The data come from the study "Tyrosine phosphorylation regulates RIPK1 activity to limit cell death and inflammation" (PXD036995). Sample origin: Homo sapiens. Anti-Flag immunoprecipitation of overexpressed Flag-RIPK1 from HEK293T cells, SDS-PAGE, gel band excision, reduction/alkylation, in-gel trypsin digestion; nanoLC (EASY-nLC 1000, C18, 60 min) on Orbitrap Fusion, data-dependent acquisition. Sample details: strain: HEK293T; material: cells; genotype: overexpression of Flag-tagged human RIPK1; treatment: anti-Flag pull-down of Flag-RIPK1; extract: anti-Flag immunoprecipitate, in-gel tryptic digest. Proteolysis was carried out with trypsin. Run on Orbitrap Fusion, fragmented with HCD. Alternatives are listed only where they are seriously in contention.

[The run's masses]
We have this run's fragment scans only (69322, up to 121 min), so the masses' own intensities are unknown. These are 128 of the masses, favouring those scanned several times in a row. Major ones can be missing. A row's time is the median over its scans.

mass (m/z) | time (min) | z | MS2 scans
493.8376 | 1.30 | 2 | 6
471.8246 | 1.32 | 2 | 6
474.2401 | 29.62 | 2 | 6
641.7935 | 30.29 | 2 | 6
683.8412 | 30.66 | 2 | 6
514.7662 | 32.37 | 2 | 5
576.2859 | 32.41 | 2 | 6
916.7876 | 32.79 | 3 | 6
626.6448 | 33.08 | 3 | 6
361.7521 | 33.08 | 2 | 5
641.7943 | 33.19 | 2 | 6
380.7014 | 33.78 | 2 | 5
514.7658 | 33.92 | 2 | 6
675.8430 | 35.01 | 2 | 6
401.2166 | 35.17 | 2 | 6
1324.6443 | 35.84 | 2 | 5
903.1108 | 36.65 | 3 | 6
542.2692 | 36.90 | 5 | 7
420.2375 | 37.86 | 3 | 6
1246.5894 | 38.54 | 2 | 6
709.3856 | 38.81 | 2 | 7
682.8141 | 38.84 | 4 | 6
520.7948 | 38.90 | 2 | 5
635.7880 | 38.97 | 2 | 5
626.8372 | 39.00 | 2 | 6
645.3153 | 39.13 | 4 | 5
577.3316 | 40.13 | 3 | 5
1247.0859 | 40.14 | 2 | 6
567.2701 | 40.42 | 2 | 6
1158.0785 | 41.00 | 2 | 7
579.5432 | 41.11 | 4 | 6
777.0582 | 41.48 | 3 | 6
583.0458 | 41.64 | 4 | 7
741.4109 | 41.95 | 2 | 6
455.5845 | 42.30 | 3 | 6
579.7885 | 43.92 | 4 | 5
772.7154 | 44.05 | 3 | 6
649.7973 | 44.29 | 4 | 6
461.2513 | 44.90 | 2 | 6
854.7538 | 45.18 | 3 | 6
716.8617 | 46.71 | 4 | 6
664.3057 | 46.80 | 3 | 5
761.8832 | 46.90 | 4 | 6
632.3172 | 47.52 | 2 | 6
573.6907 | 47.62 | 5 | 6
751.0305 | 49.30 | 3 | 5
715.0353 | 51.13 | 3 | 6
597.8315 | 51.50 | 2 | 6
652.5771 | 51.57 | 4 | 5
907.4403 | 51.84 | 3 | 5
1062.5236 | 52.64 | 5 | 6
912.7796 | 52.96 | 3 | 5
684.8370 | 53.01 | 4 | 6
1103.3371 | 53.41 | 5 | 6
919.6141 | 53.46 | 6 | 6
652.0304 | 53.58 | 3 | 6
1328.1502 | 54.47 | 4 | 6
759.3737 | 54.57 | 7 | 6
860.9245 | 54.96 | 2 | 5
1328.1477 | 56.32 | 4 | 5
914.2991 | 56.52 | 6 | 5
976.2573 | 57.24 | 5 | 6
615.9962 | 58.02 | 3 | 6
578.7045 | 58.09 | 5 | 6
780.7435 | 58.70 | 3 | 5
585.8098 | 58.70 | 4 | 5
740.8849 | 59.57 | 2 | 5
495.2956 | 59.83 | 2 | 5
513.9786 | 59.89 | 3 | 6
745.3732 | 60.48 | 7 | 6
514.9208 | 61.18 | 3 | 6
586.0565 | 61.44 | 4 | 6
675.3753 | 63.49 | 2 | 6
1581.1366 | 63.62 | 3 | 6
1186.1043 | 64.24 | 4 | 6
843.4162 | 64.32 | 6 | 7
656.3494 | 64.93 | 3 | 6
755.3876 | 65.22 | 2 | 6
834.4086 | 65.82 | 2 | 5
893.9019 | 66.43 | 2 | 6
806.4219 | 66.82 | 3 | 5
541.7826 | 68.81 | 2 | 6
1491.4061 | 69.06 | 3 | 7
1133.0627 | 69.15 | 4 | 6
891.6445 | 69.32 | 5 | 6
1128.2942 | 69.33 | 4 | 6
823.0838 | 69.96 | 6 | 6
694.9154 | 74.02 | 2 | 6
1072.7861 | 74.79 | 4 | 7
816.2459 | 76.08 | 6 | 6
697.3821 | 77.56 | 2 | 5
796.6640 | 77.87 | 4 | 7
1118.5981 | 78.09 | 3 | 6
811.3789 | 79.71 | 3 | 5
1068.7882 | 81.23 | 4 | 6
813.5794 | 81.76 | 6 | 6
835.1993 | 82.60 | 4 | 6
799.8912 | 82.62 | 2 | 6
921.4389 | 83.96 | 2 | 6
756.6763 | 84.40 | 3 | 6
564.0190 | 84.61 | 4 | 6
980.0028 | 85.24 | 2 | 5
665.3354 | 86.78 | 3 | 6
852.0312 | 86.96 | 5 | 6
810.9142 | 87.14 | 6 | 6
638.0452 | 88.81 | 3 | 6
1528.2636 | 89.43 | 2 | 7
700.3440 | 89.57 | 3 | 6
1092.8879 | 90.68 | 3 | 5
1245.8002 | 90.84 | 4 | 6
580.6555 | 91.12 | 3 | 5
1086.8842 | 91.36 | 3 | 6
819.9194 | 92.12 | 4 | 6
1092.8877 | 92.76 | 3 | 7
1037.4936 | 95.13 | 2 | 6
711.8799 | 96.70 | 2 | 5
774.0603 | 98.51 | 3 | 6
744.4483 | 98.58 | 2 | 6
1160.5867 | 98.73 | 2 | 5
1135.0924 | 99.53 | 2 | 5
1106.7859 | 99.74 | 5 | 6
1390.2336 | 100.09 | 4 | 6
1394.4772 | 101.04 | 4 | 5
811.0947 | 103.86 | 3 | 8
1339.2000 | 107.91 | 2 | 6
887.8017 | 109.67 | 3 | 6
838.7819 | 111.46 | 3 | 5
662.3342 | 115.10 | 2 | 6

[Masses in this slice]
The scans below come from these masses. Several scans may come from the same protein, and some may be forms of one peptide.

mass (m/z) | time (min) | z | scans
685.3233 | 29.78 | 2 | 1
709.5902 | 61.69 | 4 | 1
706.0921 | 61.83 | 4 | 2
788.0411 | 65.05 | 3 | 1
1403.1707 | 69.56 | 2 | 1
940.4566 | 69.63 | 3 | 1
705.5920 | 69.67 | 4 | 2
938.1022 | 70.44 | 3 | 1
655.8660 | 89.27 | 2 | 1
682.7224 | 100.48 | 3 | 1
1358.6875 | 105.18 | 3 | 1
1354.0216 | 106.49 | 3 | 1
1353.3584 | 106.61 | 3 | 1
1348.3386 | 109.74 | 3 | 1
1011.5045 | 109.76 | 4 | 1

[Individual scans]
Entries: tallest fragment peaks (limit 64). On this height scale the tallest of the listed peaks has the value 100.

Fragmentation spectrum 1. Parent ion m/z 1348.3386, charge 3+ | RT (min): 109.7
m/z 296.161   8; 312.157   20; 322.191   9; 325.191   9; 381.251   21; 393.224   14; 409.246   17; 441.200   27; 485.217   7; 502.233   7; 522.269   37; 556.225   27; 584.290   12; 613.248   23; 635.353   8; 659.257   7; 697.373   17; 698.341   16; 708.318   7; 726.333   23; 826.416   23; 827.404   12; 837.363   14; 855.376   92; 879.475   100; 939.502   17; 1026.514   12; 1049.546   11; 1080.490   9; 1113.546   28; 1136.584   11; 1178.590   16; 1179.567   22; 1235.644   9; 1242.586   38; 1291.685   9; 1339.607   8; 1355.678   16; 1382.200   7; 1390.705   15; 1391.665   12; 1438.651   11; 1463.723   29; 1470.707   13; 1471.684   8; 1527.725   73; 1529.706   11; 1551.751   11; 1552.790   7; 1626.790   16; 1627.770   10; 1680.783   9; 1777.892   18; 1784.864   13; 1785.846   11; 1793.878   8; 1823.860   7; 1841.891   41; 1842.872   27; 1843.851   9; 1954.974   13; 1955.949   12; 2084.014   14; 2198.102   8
Putative IDs:
#1 [Gln->pyro-Glu]-QALIPVDEDGLEPQVC[Carbamidomethyl]VIELGGTVGDIESM[Oxidation]PFIEAFR [0.99]
From: CTP synthase 1 (CTPS1, P17812)
Assignments: y(7) 879.48, y(13) 1527.73, y(17) 1841.89, y(10) 1242.59, y(4) 522.27, y(13)-CH4SO 1463.72, y(9) 1113.55, int. PVDED 556.23, int. PVDE 441.20, int. PVDEDG 613.25, a(4) 381.25, int. PVD 312.16, y(17)-CH4SO 1777.89, b(4) 409.25, int. PQVC[Carbamidomethyl]VI 697.37, y(11) 1355.68, y(14) 1626.79, y(10)-CH4SO 1178.59, y(25)++ 1390.71, y(3) 393.22, y(19) 2084.01, y(12) 1470.71, y(16) 1784.86, y(18) 1954.97, int. PQVC[Carbamidomethyl]V 584.29, y(8) 1026.51, y(9)-CH4SO 1049.55, y(11)-CH4SO 1291.69, int. PQV 325.19, y(2) 322.19, y(5) 635.35, b(3) 296.16, b(14)-NH3 1471.68, int. C[Carbamidomethyl]VIE 502.23, y(17)-H2O 1823.86, int. PQVC[Carbamidomethyl] 485.22, y(25)-NH3++ 1382.20

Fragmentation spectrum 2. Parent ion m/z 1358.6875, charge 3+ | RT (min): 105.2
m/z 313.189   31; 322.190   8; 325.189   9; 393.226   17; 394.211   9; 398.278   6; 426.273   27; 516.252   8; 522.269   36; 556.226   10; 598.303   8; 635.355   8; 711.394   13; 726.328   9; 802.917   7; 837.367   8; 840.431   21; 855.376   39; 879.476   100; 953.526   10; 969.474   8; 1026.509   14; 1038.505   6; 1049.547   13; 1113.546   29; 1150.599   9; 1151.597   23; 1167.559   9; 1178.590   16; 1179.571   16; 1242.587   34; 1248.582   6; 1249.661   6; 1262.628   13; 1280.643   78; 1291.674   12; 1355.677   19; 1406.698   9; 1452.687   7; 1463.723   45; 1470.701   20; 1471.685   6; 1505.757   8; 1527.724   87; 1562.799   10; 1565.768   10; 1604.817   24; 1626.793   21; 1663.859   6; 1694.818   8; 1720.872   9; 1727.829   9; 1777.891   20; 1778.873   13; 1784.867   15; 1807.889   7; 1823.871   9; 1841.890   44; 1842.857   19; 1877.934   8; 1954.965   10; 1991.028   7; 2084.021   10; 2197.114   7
Relative to scan 1, the neutral mass is about 31.05 Da heavier. Recurring here: that scan's y(11), y(12), y(13), y(14), y(16), y(17), y(18) and y(19).
Putative IDs:
#1 QALIPVDEDGLEPQVC[Propionamide]VIELGGTVGDIESM[Oxidation]PFIEAFR [0.85]
From: CTP synthase 1 (CTPS1, P17812)
Assignments: y(7) 879.48, y(13) 1527.72, b(12) 1280.64, y(13)-CH4SO 1463.72, y(17) 1841.89, y(4) 522.27, y(10) 1242.59, b(3) 313.19, y(9) 1113.55, b(4) 426.27, b(15) 1604.82, b(11) 1151.60, y(14) 1626.79, y(12) 1470.70, y(17)-CH4SO 1777.89, y(11) 1355.68, y(3) 393.23, y(10)-CH4SO 1178.59, y(16) 1784.87, y(8) 1026.51, b(16) 1778.87, int. PQVC[Propionamide]VI 711.39, b(12)-H2O 1262.63, y(9)-CH4SO 1049.55, y(11)-CH4SO 1291.67, y(14)-CH4SO 1562.80, y(19) 2084.02, y(18) 1954.97, int. PVDED 556.23, y(16)-CH4SO 1720.87, y(12)-CH4SO 1406.70, y(17)-H2O 1823.87, y(15) 1727.83, int. PQV 325.19, int. C[Propionamide]VIE 516.25, int. PQVC[Propionamide]V 598.30, b(17) 1877.93, y(2) 322.19, y(18)-NH3++ 969.47, b(14) 1505.76, y(5) 635.36, y(20) 2197.11, y(12)-H2O 1452.69, b(18) 1991.03, a(4) 398.28, b(10) 1038.51

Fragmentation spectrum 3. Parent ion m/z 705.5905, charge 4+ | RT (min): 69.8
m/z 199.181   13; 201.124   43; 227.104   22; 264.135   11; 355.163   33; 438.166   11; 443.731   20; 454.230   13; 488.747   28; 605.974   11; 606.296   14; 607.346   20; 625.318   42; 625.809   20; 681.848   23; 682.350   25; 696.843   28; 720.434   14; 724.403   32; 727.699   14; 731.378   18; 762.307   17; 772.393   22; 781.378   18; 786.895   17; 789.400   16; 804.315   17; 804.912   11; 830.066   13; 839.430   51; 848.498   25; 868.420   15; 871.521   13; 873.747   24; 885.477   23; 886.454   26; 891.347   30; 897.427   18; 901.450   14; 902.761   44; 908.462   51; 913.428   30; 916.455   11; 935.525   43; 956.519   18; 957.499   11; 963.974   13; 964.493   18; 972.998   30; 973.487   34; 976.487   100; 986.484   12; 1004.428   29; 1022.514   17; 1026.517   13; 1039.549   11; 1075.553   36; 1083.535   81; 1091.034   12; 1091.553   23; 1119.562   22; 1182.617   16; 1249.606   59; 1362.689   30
Putative IDs:
#1 ISMFC[Carbamidomethyl]HVEPEQVIC[Propionamide]VHDVSSIYR [0.90]
From: CTP synthase 1 (CTPS1, P17812)
Assignments: y(8) 976.49, y(10) 1249.61, y(7) 839.43, y(15)++ 908.46, y(22)+++ 902.76, b(2) 201.12, y(9) 1075.55, int. PEQ 355.16, y(6) 724.40, b(15)-H2O++ 913.43, y(11) 1362.69, b(8) 1004.43, y(8)++ 488.75, y(11)++ isotope 682.35, y(21)+++ 873.75, y(11)++ 681.85, int. EP 227.10, y(12)++ 731.38, y(13)-NH3++ 786.90, y(17)++ 1022.51, y(18)+++ 727.70, y(16)-H2O++ 963.97, int. PEQV 454.23, y(20)+++ 830.07, y(18)++ 1091.03, y(15)+++ 605.97

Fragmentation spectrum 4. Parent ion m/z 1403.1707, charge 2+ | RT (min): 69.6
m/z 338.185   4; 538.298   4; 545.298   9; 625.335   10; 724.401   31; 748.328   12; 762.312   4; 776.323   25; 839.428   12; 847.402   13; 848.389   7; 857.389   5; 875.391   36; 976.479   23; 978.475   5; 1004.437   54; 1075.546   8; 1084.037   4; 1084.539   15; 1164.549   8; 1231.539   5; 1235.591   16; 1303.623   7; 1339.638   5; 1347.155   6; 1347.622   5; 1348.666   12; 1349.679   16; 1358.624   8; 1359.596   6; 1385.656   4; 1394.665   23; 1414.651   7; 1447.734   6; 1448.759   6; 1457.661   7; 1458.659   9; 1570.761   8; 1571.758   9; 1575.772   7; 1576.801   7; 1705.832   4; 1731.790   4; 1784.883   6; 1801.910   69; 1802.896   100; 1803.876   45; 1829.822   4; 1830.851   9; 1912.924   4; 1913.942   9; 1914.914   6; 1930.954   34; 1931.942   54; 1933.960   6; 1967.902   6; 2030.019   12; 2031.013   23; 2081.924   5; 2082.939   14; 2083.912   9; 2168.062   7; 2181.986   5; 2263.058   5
Against scan 3, this peptide measures about 14.01 Da lighter. Recurring here: scan 3's b(8), y(6), y(7), y(8) and y(9). Moved by the same mass, divided by the ion's charge: that scan's y(10) to 1235.59, y(11) to 1348.67, y(18)++ to 1084.04.
Putative IDs:
#1 ISMFC[Carbamidomethyl]HVEPEQVIC[Carbamidomethyl]VHDVSSIYR [0.99]
From: CTP synthase 1 (CTPS1, P17812)
Assignments: y(15) 1801.91, y(16) isotope 1931.94, b(8) 1004.44, b(7) 875.39, y(16) 1930.95, y(6) 724.40, b(6) 776.32, y(8) 976.48, y(17) isotope 2031.01, prec-NH3++ 1394.67, y(10) 1235.59, y(11) isotope 1349.68, a(7) 847.40, y(17) 2030.02, y(7) 839.43, y(11) 1348.67, a(6) 748.33, y(5) 625.34, b(13) isotope 1571.76, y(16)-NH3 1913.94, b(12) isotope 1458.66, y(9) 1075.55, b(13) 1570.76, b(12) 1457.66, y(13) 1575.77, y(15)-NH3 1784.88, y(12) 1447.73, b(17) 2081.92, b(7)-H2O 857.39, b(15) 1829.82, y(18)++ 1084.04, y(16)-H2O 1912.92, y(2) 338.19, y(4) 538.30

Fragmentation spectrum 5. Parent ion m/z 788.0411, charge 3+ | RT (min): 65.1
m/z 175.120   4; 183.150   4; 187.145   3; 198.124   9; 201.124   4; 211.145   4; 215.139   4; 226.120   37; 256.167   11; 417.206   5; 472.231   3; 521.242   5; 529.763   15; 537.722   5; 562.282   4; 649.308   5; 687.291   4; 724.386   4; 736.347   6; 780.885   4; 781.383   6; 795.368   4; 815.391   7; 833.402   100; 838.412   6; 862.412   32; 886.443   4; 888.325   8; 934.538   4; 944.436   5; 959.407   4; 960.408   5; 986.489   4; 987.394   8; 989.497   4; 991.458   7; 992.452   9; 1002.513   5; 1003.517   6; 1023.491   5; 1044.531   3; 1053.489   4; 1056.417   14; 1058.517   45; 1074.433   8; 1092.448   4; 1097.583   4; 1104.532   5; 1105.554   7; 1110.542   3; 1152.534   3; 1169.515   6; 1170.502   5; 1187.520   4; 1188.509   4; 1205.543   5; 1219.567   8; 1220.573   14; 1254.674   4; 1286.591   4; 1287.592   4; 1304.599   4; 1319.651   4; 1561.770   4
Putative IDs:
#1 ENFC[Trioxidation]NIHVSLVPQPSSTGEQK [0.35]
From: CTP synthase 1 (CTPS1, P17812), if the peptide is right
Assignments: y(8) 833.40, y(10) 1058.52, int. PQ 226.12, y(10)++ 529.76, int. PQ-CO 198.12, b(8)-H2O 987.39, b(9)-H2O 1074.43, b(7)-H2O 888.33, y(8)-H2O 815.39, y(7) 736.35, b(9)-H2O++ 537.72, y(8)++ 417.21, y(9)-NH3 944.44, b(10) 1205.54, y(10)-NH3++ 521.24, b(11)-H2O isotope 1287.59, b(10)-NH3 1188.51, y(18)++ 986.49, y(5) 562.28, b(11)-H2O 1286.59, b(10)-H2O 1187.52, b(9) 1092.45, int. SL 201.12, b(11) 1304.60, y(9)-H2O++ 472.23

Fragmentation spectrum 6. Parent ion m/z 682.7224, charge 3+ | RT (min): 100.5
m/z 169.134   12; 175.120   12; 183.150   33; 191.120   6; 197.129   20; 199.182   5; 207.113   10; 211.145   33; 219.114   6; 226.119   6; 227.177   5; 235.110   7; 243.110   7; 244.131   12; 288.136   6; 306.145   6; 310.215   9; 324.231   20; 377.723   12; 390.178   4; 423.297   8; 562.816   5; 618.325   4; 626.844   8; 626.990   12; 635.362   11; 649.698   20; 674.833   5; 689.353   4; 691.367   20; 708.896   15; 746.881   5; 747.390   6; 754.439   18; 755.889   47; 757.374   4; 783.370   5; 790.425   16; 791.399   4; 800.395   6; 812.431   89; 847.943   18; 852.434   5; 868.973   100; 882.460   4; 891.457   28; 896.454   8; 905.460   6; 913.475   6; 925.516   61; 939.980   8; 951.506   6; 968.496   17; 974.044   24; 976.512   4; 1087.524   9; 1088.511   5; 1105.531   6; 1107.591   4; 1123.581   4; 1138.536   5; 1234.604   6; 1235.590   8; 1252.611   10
Putative IDs:
#1 VPLLLEEQGVVDYFLRR [0.99]
From: CTP synthase 1 (CTPS1, P17812)
Assignments: y(14)++ 868.97, y(13)++ 812.43, y(15)++ 925.52, y(12)++ 755.89, int. PL 211.15, int. PL-CO 183.15, y(16)++ 974.04, b(2) 197.13, int. PLL 324.23, y(16)+++ 649.70, y(11)++ 691.37, y(5) 754.44, y(5)++ 377.72, y(1) 175.12, a(2) 169.13, b(3) 310.22, b(4) 423.30, y(10)++ 626.84, y(7)-NH3 951.51, int. LL-CO 199.18, y(9)++ 562.82, y(12)-H2O++ 746.88, int. LL 227.18, y(6)-NH3 852.43, y(9)-NH3 1107.59

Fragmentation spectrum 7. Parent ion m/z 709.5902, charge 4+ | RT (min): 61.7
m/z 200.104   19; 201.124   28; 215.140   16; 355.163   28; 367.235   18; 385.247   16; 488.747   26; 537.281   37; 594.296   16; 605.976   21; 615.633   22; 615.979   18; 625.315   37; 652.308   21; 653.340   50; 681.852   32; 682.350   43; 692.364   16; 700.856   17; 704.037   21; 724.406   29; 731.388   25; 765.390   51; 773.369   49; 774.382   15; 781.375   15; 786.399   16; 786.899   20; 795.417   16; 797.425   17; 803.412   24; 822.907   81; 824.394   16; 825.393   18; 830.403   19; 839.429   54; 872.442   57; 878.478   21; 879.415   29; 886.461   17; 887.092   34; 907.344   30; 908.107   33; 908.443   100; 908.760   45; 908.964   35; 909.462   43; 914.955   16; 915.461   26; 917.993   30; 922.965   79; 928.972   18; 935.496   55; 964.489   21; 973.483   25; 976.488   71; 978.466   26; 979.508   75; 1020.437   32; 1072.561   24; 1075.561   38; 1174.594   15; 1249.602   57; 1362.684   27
Putative IDs:
#1 ISM[Oxidation]FC[Carbamidomethyl]HVEPEQVIC[Propionamide]VHDVSSIYR [0.35]
From: CTP synthase 1 (CTPS1, P17812), if the peptide is right
Assignments: y(15)++ 908.44, y(8) 976.49, y(10) 1249.60, y(7) 839.43, y(11)++ isotope 682.35, y(9) 1075.56, y(10)++ 625.32, y(11)++ 681.85, b(8) 1020.44, y(6) 724.41, int. PEQ 355.16, b(2) 201.12, y(11) 1362.68, y(8)++ 488.75, y(12)++ 731.39, y(15)+++ 605.98, y(13)-NH3++ 786.90, y(13)++ 795.42, y(13)-H2O++ 786.40

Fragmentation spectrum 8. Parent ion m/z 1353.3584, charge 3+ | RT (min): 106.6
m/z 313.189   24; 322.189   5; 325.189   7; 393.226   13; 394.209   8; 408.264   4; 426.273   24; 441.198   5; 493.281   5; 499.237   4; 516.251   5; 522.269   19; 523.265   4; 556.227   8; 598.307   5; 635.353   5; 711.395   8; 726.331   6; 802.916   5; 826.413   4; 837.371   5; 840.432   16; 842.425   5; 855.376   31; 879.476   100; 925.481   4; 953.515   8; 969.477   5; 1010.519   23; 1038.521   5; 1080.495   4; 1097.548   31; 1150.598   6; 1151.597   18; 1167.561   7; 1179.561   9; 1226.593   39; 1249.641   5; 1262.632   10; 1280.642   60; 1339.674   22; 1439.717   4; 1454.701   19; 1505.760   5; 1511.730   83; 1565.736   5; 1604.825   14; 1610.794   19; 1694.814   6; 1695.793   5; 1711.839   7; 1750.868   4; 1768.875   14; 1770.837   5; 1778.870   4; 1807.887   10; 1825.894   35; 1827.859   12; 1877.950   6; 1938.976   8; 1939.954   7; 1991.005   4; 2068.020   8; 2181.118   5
Against scan 2, this peptide measures about 15.99 Da lighter. Shared peaks include that scan's b(16), b(17), b(18), y(2), y(3), y(4), y(5) and y(7). Shifted by that mass: that scan's y(8) to 1010.52, y(9) to 1097.55, y(10) to 1226.59, y(11) to 1339.67, y(12) to 1454.70.
Putative IDs:
#1 QALIPVDEDGLEPQVC[Propionamide]VIELGGTVGDIESMPFIEAFR [0.90]
From: CTP synthase 1 (CTPS1, P17812)
Assignments: y(7) 879.48, y(13) 1511.73, b(12) 1280.64, y(10) 1226.59, y(17) 1825.89, y(9) 1097.55, b(3) 313.19, b(4) 426.27, y(8) 1010.52, y(11) 1339.67, y(12) 1454.70, y(14) 1610.79, y(4) 522.27, b(11) 1151.60, y(16) 1768.88, b(15) 1604.83, y(3) 393.23, b(12)-H2O 1262.63, y(17)-H2O 1807.89, y(18) 1938.98, y(19) 2068.02, int. PVDED 556.23, int. PQV 325.19, y(15) 1711.84, b(17) 1877.95, y(15)-NH3 1694.81, int. PQVC[Propionamide]V 598.31, y(2) 322.19, y(5) 635.35, b(10) 1038.52, int. PVDE 441.20, int. C[Propionamide]VIE 516.25, y(20) 2181.12, b(14) 1505.76, int. PQVC[Propionamide] 499.24, b(18) 1991.01, b(4)-H2O 408.26, y(16)-H2O 1750.87, b(16) 1778.87

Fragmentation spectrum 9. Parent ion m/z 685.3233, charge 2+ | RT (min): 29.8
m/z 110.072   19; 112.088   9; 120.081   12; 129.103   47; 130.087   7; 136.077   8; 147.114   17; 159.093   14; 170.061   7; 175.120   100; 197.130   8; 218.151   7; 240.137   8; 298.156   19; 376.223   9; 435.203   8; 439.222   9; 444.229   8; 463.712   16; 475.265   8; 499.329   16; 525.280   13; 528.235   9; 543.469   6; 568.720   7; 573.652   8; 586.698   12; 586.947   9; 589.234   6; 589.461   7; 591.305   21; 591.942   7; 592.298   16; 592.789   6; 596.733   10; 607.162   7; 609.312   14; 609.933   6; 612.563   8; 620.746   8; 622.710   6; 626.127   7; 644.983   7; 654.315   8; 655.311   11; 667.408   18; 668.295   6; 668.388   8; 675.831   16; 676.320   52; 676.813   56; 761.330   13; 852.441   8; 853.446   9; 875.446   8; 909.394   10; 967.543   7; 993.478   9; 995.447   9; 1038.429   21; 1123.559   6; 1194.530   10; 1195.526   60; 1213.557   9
Putative IDs:
#1 WKEMADRYDR [0.90]
From: CTP synthase 1 (CTPS1, P17812)
Assignments: y(1) 175.12, b(9) 1195.53, prec-NH3++ 676.81, prec-H2O++ 676.32, y(8)-NH3 1038.43, y(4)-H2O 591.31, b(2)-NH3 298.16, y(7)++ 463.71, y(4) 609.31, immonium W 159.09, b(6) 761.33, y(7)-NH3 909.39, immonium R-NH3 112.09, y(8)++ 528.24, b(3) 444.23, y(3)-H2O 435.20, immonium Y 136.08

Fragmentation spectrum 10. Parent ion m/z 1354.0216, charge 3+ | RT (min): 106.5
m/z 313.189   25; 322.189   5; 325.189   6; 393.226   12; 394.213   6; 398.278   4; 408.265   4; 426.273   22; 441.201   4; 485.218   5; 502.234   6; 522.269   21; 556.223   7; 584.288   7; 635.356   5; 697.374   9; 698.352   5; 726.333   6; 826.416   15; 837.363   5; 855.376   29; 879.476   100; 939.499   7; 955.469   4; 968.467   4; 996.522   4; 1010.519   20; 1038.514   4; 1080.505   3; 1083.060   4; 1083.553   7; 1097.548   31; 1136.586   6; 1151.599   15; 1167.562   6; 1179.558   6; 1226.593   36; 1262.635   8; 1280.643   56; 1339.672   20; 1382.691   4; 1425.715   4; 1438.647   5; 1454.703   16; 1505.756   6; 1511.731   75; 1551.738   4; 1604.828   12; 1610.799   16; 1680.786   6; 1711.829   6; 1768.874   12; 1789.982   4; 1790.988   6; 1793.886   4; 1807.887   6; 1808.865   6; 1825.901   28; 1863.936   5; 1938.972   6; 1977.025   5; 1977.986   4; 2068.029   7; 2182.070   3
Against scan 2, this peptide measures about 14.00 Da lighter. The peaks in common include scan 2's b(10), b(11), b(12), y(2), y(3), y(4), y(5) and y(7).
Putative IDs:
#1 QALIPVDEDGLEP[Oxidation]QVC[Carbamidomethyl]VIELGGTVGDIESMPFIEAFR [0.90]
From: CTP synthase 1 (CTPS1, P17812)
Assignments: y(7) 879.48, y(13) 1511.73, b(12) 1280.64, y(10) 1226.59, y(9) 1097.55, y(17) 1825.90, b(3) 313.19, b(4) 426.27, y(4) 522.27, y(8) 1010.52, y(11) 1339.67, y(12) 1454.70, y(14) 1610.80, b(11) 1151.60, y(3) 393.23, y(16) 1768.87, b(12)-H2O 1262.64, y(19) 2068.03, y(15) 1711.83, y(18) 1938.97, int. C[Carbamidomethyl]VIE 502.23, y(17)-H2O 1807.89, y(17)-NH3 1808.87, y(2) 322.19, y(5) 635.36, int. PVDE 441.20, b(10) 1038.51, b(4)-H2O 408.27, a(4) 398.28

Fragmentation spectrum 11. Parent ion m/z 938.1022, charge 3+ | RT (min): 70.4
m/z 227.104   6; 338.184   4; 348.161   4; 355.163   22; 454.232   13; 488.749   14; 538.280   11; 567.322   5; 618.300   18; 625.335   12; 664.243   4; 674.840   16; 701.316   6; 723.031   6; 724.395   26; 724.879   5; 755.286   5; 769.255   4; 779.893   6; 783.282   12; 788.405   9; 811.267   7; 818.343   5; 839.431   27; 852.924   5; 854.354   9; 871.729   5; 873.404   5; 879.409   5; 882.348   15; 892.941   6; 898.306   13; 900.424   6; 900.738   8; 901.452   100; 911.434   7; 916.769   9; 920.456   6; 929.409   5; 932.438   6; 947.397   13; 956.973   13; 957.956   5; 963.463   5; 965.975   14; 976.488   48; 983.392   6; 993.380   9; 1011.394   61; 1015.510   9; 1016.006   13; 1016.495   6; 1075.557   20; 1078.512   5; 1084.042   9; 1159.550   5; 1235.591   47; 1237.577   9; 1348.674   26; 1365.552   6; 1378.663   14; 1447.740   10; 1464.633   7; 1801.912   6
Relative to scan 4, this peptide measures about 6.96 Da heavier. Recurring here: scan 4's y(7), y(8), y(9), y(10), y(11), y(12), y(15) and y(18)++. Moved by the same mass: that scan's b(6) to 783.28, b(7) to 882.35, b(8) to 1011.39, b(12) to 1464.63.
Putative IDs:
#1 ISM[Oxidation]FC[Trioxidation]HVEPEQVIC[Carbamidomethyl]VHDVSSIYR [0.90]
From: CTP synthase 1 (CTPS1, P17812)
Assignments: y(15)++ 901.45, b(8) 1011.39, y(8) 976.49, y(10) 1235.59, y(7) 839.43, y(11) 1348.67, y(6) 724.40, int. PEQ 355.16, y(9) 1075.56, y(10)++ 618.30, y(11)++ 674.84, b(7) 882.35, y(16)++ 965.98, y(8)++ 488.75, y(17)++ isotope 1016.01, int. PEQV 454.23, b(8)-CH4SO 947.40, y(16)-H2O++ 956.97, b(6) 783.28, y(5) 625.34, y(9)++ 538.28, y(12) 1447.74, y(17)++ 1015.51, a(7) 854.35, prec-CH4SO+++ 916.77, b(8)-H2O 993.38, y(18)++ 1084.04, y(13)++ 788.41, b(12) 1464.63, y(13)-NH3++ 779.89, y(15)-NH3++ 892.94, int. EP 227.10, y(15) 1801.91, b(11) 1365.55, a(6) 755.29, y(14)++ 852.92, y(2) 338.18, b(3) 348.16

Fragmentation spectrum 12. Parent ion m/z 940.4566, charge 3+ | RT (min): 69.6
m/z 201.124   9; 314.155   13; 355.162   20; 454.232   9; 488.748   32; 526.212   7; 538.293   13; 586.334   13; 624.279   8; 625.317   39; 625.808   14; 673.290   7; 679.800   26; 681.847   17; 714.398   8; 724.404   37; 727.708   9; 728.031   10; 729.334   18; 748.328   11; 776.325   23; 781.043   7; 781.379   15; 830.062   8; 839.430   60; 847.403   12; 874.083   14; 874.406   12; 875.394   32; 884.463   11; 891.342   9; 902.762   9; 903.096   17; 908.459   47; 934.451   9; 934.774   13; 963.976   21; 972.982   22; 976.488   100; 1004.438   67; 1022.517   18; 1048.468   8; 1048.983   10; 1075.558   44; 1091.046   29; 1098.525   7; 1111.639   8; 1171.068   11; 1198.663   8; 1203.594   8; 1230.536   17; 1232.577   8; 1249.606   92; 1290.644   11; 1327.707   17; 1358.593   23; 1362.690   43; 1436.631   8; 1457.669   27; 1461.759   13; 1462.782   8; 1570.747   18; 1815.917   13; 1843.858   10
Same neutral mass as scan 3, at another charge and at about the same time. Shared peaks include scan 3's y(10), y(11), y(11)++, y(15)++, y(17)++, y(18)++, y(20)+++ and y(22)+++.
Putative IDs:
#1 ISMFC[Carbamidomethyl]HVEPEQVIC[Propionamide]VHDVSSIYR [0.90]
From: CTP synthase 1 (CTPS1, P17812)
Assignments: y(8) 976.49, y(10) 1249.61, b(8) 1004.44, y(7) 839.43, y(15)++ 908.46, y(9) 1075.56, y(11) 1362.69, y(6) 724.40, y(8)++ 488.75, b(7) 875.39, y(18)++ 1091.05, b(12) 1457.67, b(11)++ 679.80, b(6) 776.33, b(11) 1358.59, y(16)++ 972.98, y(16)-H2O++ 963.98, int. PEQ 355.16, y(17)++ 1022.52, b(12)++ 729.33, b(13) 1570.75, y(22)+++ isotope 903.10, y(11)++ 681.85, b(10) 1230.54, y(12) 1461.76, b(3)-H2O 314.16, prec-NH3+++ 934.77, y(15) 1815.92, a(7) 847.40, a(6) 748.33, y(19)++ 1171.07, b(15) 1843.86, int. PEQV 454.23, y(22)+++ 902.76, b(2) 201.12, prec-H2O+++ 934.45, y(20)+++ 830.06, y(10)-NH3 1232.58, int. C[Carbamidomethyl]HVE 526.21

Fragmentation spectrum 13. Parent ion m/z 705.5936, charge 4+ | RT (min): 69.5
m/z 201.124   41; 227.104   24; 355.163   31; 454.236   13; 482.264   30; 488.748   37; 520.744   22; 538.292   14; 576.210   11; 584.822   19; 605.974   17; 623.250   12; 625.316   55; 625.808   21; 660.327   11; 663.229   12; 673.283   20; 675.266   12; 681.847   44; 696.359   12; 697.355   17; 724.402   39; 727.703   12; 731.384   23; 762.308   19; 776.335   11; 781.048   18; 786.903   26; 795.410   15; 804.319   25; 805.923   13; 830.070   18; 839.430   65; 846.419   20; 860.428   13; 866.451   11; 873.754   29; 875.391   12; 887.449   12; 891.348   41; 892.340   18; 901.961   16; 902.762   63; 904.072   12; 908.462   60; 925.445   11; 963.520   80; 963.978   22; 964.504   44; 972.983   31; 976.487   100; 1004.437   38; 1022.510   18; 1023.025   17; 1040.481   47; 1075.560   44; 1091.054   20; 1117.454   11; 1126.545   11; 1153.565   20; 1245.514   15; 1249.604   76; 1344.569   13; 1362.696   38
The same neutral mass as scan 12, in a different charge state and at about the same time. The peaks in common include that scan's y(11), y(11)++, y(15)++, y(16)++, y(17)++, y(18)++, y(20)+++ and y(22)+++.
Putative IDs:
#1 ISMFC[Carbamidomethyl]HVEPEQVIC[Propionamide]VHDVSSIYR [0.90]
From: CTP synthase 1 (CTPS1, P17812)
Assignments: y(8) 976.49, y(10) 1249.60, y(7) 839.43, y(22)+++ 902.76, y(15)++ 908.46, y(10)++ 625.32, y(9) 1075.56, y(11)++ 681.85, b(2) 201.12, y(6) 724.40, y(11) 1362.70, b(8) 1004.44, y(8)++ 488.75, int. PEQ 355.16, y(16)++ 972.98, y(21)+++ 873.75, y(13)-NH3++ 786.90, int. EP 227.10, y(12)++ 731.38, y(16)-H2O++ 963.98, y(18)++ 1091.05, y(20)+++ 830.07, y(17)++ 1022.51, y(19)+++ 781.05, y(15)+++ 605.97, y(13)++ 795.41, y(4) 538.29, y(18)+++ 727.70, b(7) 875.39, int. MFC[Carbamidomethyl]H 576.21, b(6) 776.34

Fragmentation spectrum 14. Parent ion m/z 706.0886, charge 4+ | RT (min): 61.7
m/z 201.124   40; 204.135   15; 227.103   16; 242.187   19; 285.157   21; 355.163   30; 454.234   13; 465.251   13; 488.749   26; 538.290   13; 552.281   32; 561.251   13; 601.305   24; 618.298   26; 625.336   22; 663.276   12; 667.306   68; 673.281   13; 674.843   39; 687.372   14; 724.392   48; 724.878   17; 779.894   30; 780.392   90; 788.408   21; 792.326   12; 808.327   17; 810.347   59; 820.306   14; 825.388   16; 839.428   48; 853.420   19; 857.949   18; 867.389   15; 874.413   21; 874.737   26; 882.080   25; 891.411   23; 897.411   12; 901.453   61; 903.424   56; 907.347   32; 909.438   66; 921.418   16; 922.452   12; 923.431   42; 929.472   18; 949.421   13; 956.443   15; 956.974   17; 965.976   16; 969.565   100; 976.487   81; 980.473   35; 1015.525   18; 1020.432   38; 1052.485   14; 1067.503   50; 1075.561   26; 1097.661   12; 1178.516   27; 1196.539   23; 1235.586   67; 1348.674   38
Compared with scan 11, this peptide measures about 9.04 Da heavier. Shared peaks include that scan's y(10), y(10)++, y(11), y(11)++, y(13)++, y(15)++, y(16)++ and y(17)++. Moved by the same mass: that scan's b(6) to 792.33, b(8) to 1020.43.
Putative IDs:
#1 ISM[Oxidation]FC[Carbamidomethyl]HVEPEQVIC[Carbamidomethyl]VHDVSSIYR [0.99]
From: CTP synthase 1 (CTPS1, P17812)
Assignments: y(8) 976.49, y(10) 1235.59, y(15)++ 901.45, y(22)+++ 903.42, y(7) 839.43, y(6) 724.39, b(15)++ 923.43, b(2) 201.12, y(11)++ 674.84, b(8) 1020.43, y(11) 1348.67, int. PEQ 355.16, y(13)-NH3++ 779.89, y(9) 1075.56, y(10)++ 618.30, y(8)++ 488.75, y(15)+++ 601.31, y(5) 625.34, y(21)+++ 874.41, y(13)++ 788.41, y(17)++ 1015.53, y(16)-H2O++ 956.97, y(20)+++ 825.39, int. EP 227.10, y(16)++ 965.98, y(4) 538.29, int. PEQV 454.23, b(6) 792.33

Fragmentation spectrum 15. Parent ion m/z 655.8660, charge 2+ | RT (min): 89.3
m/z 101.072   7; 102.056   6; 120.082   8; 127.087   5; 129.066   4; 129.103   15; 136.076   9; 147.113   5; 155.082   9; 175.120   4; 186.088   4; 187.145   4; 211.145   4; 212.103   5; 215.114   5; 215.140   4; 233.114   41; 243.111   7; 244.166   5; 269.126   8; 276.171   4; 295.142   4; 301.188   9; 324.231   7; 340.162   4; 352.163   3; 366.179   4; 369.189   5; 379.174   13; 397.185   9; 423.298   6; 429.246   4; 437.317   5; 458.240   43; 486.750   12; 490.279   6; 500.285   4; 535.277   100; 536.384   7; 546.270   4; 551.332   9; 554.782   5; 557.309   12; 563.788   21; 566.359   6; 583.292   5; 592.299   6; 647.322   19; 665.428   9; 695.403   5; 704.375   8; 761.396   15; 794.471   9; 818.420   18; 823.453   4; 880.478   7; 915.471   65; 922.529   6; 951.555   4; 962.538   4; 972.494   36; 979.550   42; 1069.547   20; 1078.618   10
Putative IDs:
#1 VPLLLEEQGVVD [0.99]
From: CTP synthase 1 (CTPS1, P17812)
Assignments: b(9) 979.55, y(2) 233.11, b(10) 1078.62, b(6) 665.43, b(7) 794.47, immonium Q 101.07, b(5) 536.38, b(8) 922.53, b(4) 423.30, immonium E 102.06, a(9) 951.56

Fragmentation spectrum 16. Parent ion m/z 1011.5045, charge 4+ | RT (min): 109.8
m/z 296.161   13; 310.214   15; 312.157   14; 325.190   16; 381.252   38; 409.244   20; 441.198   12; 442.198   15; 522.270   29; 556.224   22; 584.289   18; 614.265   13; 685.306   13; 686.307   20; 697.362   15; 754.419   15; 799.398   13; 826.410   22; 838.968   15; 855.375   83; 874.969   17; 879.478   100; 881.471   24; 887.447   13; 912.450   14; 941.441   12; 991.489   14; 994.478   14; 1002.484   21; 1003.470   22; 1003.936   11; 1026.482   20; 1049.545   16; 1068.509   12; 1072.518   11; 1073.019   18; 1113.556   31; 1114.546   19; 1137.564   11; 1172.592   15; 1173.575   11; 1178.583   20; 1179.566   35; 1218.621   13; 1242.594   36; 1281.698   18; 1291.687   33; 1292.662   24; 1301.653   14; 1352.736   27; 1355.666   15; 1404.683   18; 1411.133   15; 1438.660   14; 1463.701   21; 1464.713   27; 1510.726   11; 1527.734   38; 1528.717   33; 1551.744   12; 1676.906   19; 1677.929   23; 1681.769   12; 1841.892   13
Same neutral mass as scan 1, at another charge and at about the same time. The peaks in common include that scan's b(4), y(4), y(7), y(9), y(10), y(11), y(13) and y(17).
Putative IDs:
#1 [Gln->pyro-Glu]-QALIPVDEDGLEPQVC[Carbamidomethyl]VIELGGTVGDIESM[Oxidation]PFIEAFR [0.90]
From: CTP synthase 1 (CTPS1, P17812)
Assignments: y(7) 879.48, a(4) 381.25, y(13) 1527.73, y(10) 1242.59, y(9) 1113.56, y(4) 522.27, int. PVDED 556.22, b(10)-H2O 1003.47, b(4) 409.24, int. PQVC[Carbamidomethyl]V 584.29, y(9)-CH4SO 1049.55, int. PQV 325.19, y(11) 1355.67, int. IPV 310.21, y(17)-H2O++ 912.45, int. PVD 312.16, y(17) 1841.89, b(3) 296.16, int. PVDE 441.20, y(13)-NH3 1510.73

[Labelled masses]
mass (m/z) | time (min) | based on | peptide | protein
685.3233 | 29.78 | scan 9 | WKEMADRYDR | CTPS1
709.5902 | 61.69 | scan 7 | ISM[Oxidation]FC[Carbamidomethyl]HVEPEQVIC[Propionamide]VHDVSSIYR (only a guess) | CTPS1, if the peptide is right
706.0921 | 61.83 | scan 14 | ISM[Oxidation]FC[Carbamidomethyl]HVEPEQVIC[Carbamidomethyl]VHDVSSIYR | CTPS1
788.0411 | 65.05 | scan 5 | ENFC[Trioxidation]NIHVSLVPQPSSTGEQK (only a guess) | CTPS1, if the peptide is right
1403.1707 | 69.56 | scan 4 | ISMFC[Carbamidomethyl]HVEPEQVIC[Carbamidomethyl]VHDVSSIYR | CTPS1
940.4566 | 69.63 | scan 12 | ISMFC[Carbamidomethyl]HVEPEQVIC[Propionamide]VHDVSSIYR | CTPS1
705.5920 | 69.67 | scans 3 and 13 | ISMFC[Carbamidomethyl]HVEPEQVIC[Propionamide]VHDVSSIYR | CTPS1
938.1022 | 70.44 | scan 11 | ISM[Oxidation]FC[Trioxidation]HVEPEQVIC[Carbamidomethyl]VHDVSSIYR | CTPS1
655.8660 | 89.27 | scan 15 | VPLLLEEQGVVD | CTPS1
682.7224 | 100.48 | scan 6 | VPLLLEEQGVVDYFLRR | CTPS1
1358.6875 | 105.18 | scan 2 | QALIPVDEDGLEPQVC[Propionamide]VIELGGTVGDIESM[Oxidation]PFIEAFR | CTPS1
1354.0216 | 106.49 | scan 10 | QALIPVDEDGLEP[Oxidation]QVC[Carbamidomethyl]VIELGGTVGDIESMPFIEAFR | CTPS1
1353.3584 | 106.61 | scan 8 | QALIPVDEDGLEPQVC[Propionamide]VIELGGTVGDIESMPFIEAFR | CTPS1
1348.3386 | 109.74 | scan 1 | [Gln->pyro-Glu]-QALIPVDEDGLEPQVC[Carbamidomethyl]VIELGGTVGDIESM[Oxidation]PFIEAFR | CTPS1
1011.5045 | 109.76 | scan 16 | [Gln->pyro-Glu]-QALIPVDEDGLEPQVC[Carbamidomethyl]VIELGGTVGDIESM[Oxidation]PFIEAFR | CTPS1

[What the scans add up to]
- Scans 1, 2, 3, 4, 6, 8, 9, 10, 11, 12, 13, 14, 15 and 16: 5 peptides of CTP synthase 1 (CTPS1, P17812). These scans cover residues 128-164, 230-269 and 285-294 of its 591 residues. Scans 5 and 7 may belong here too.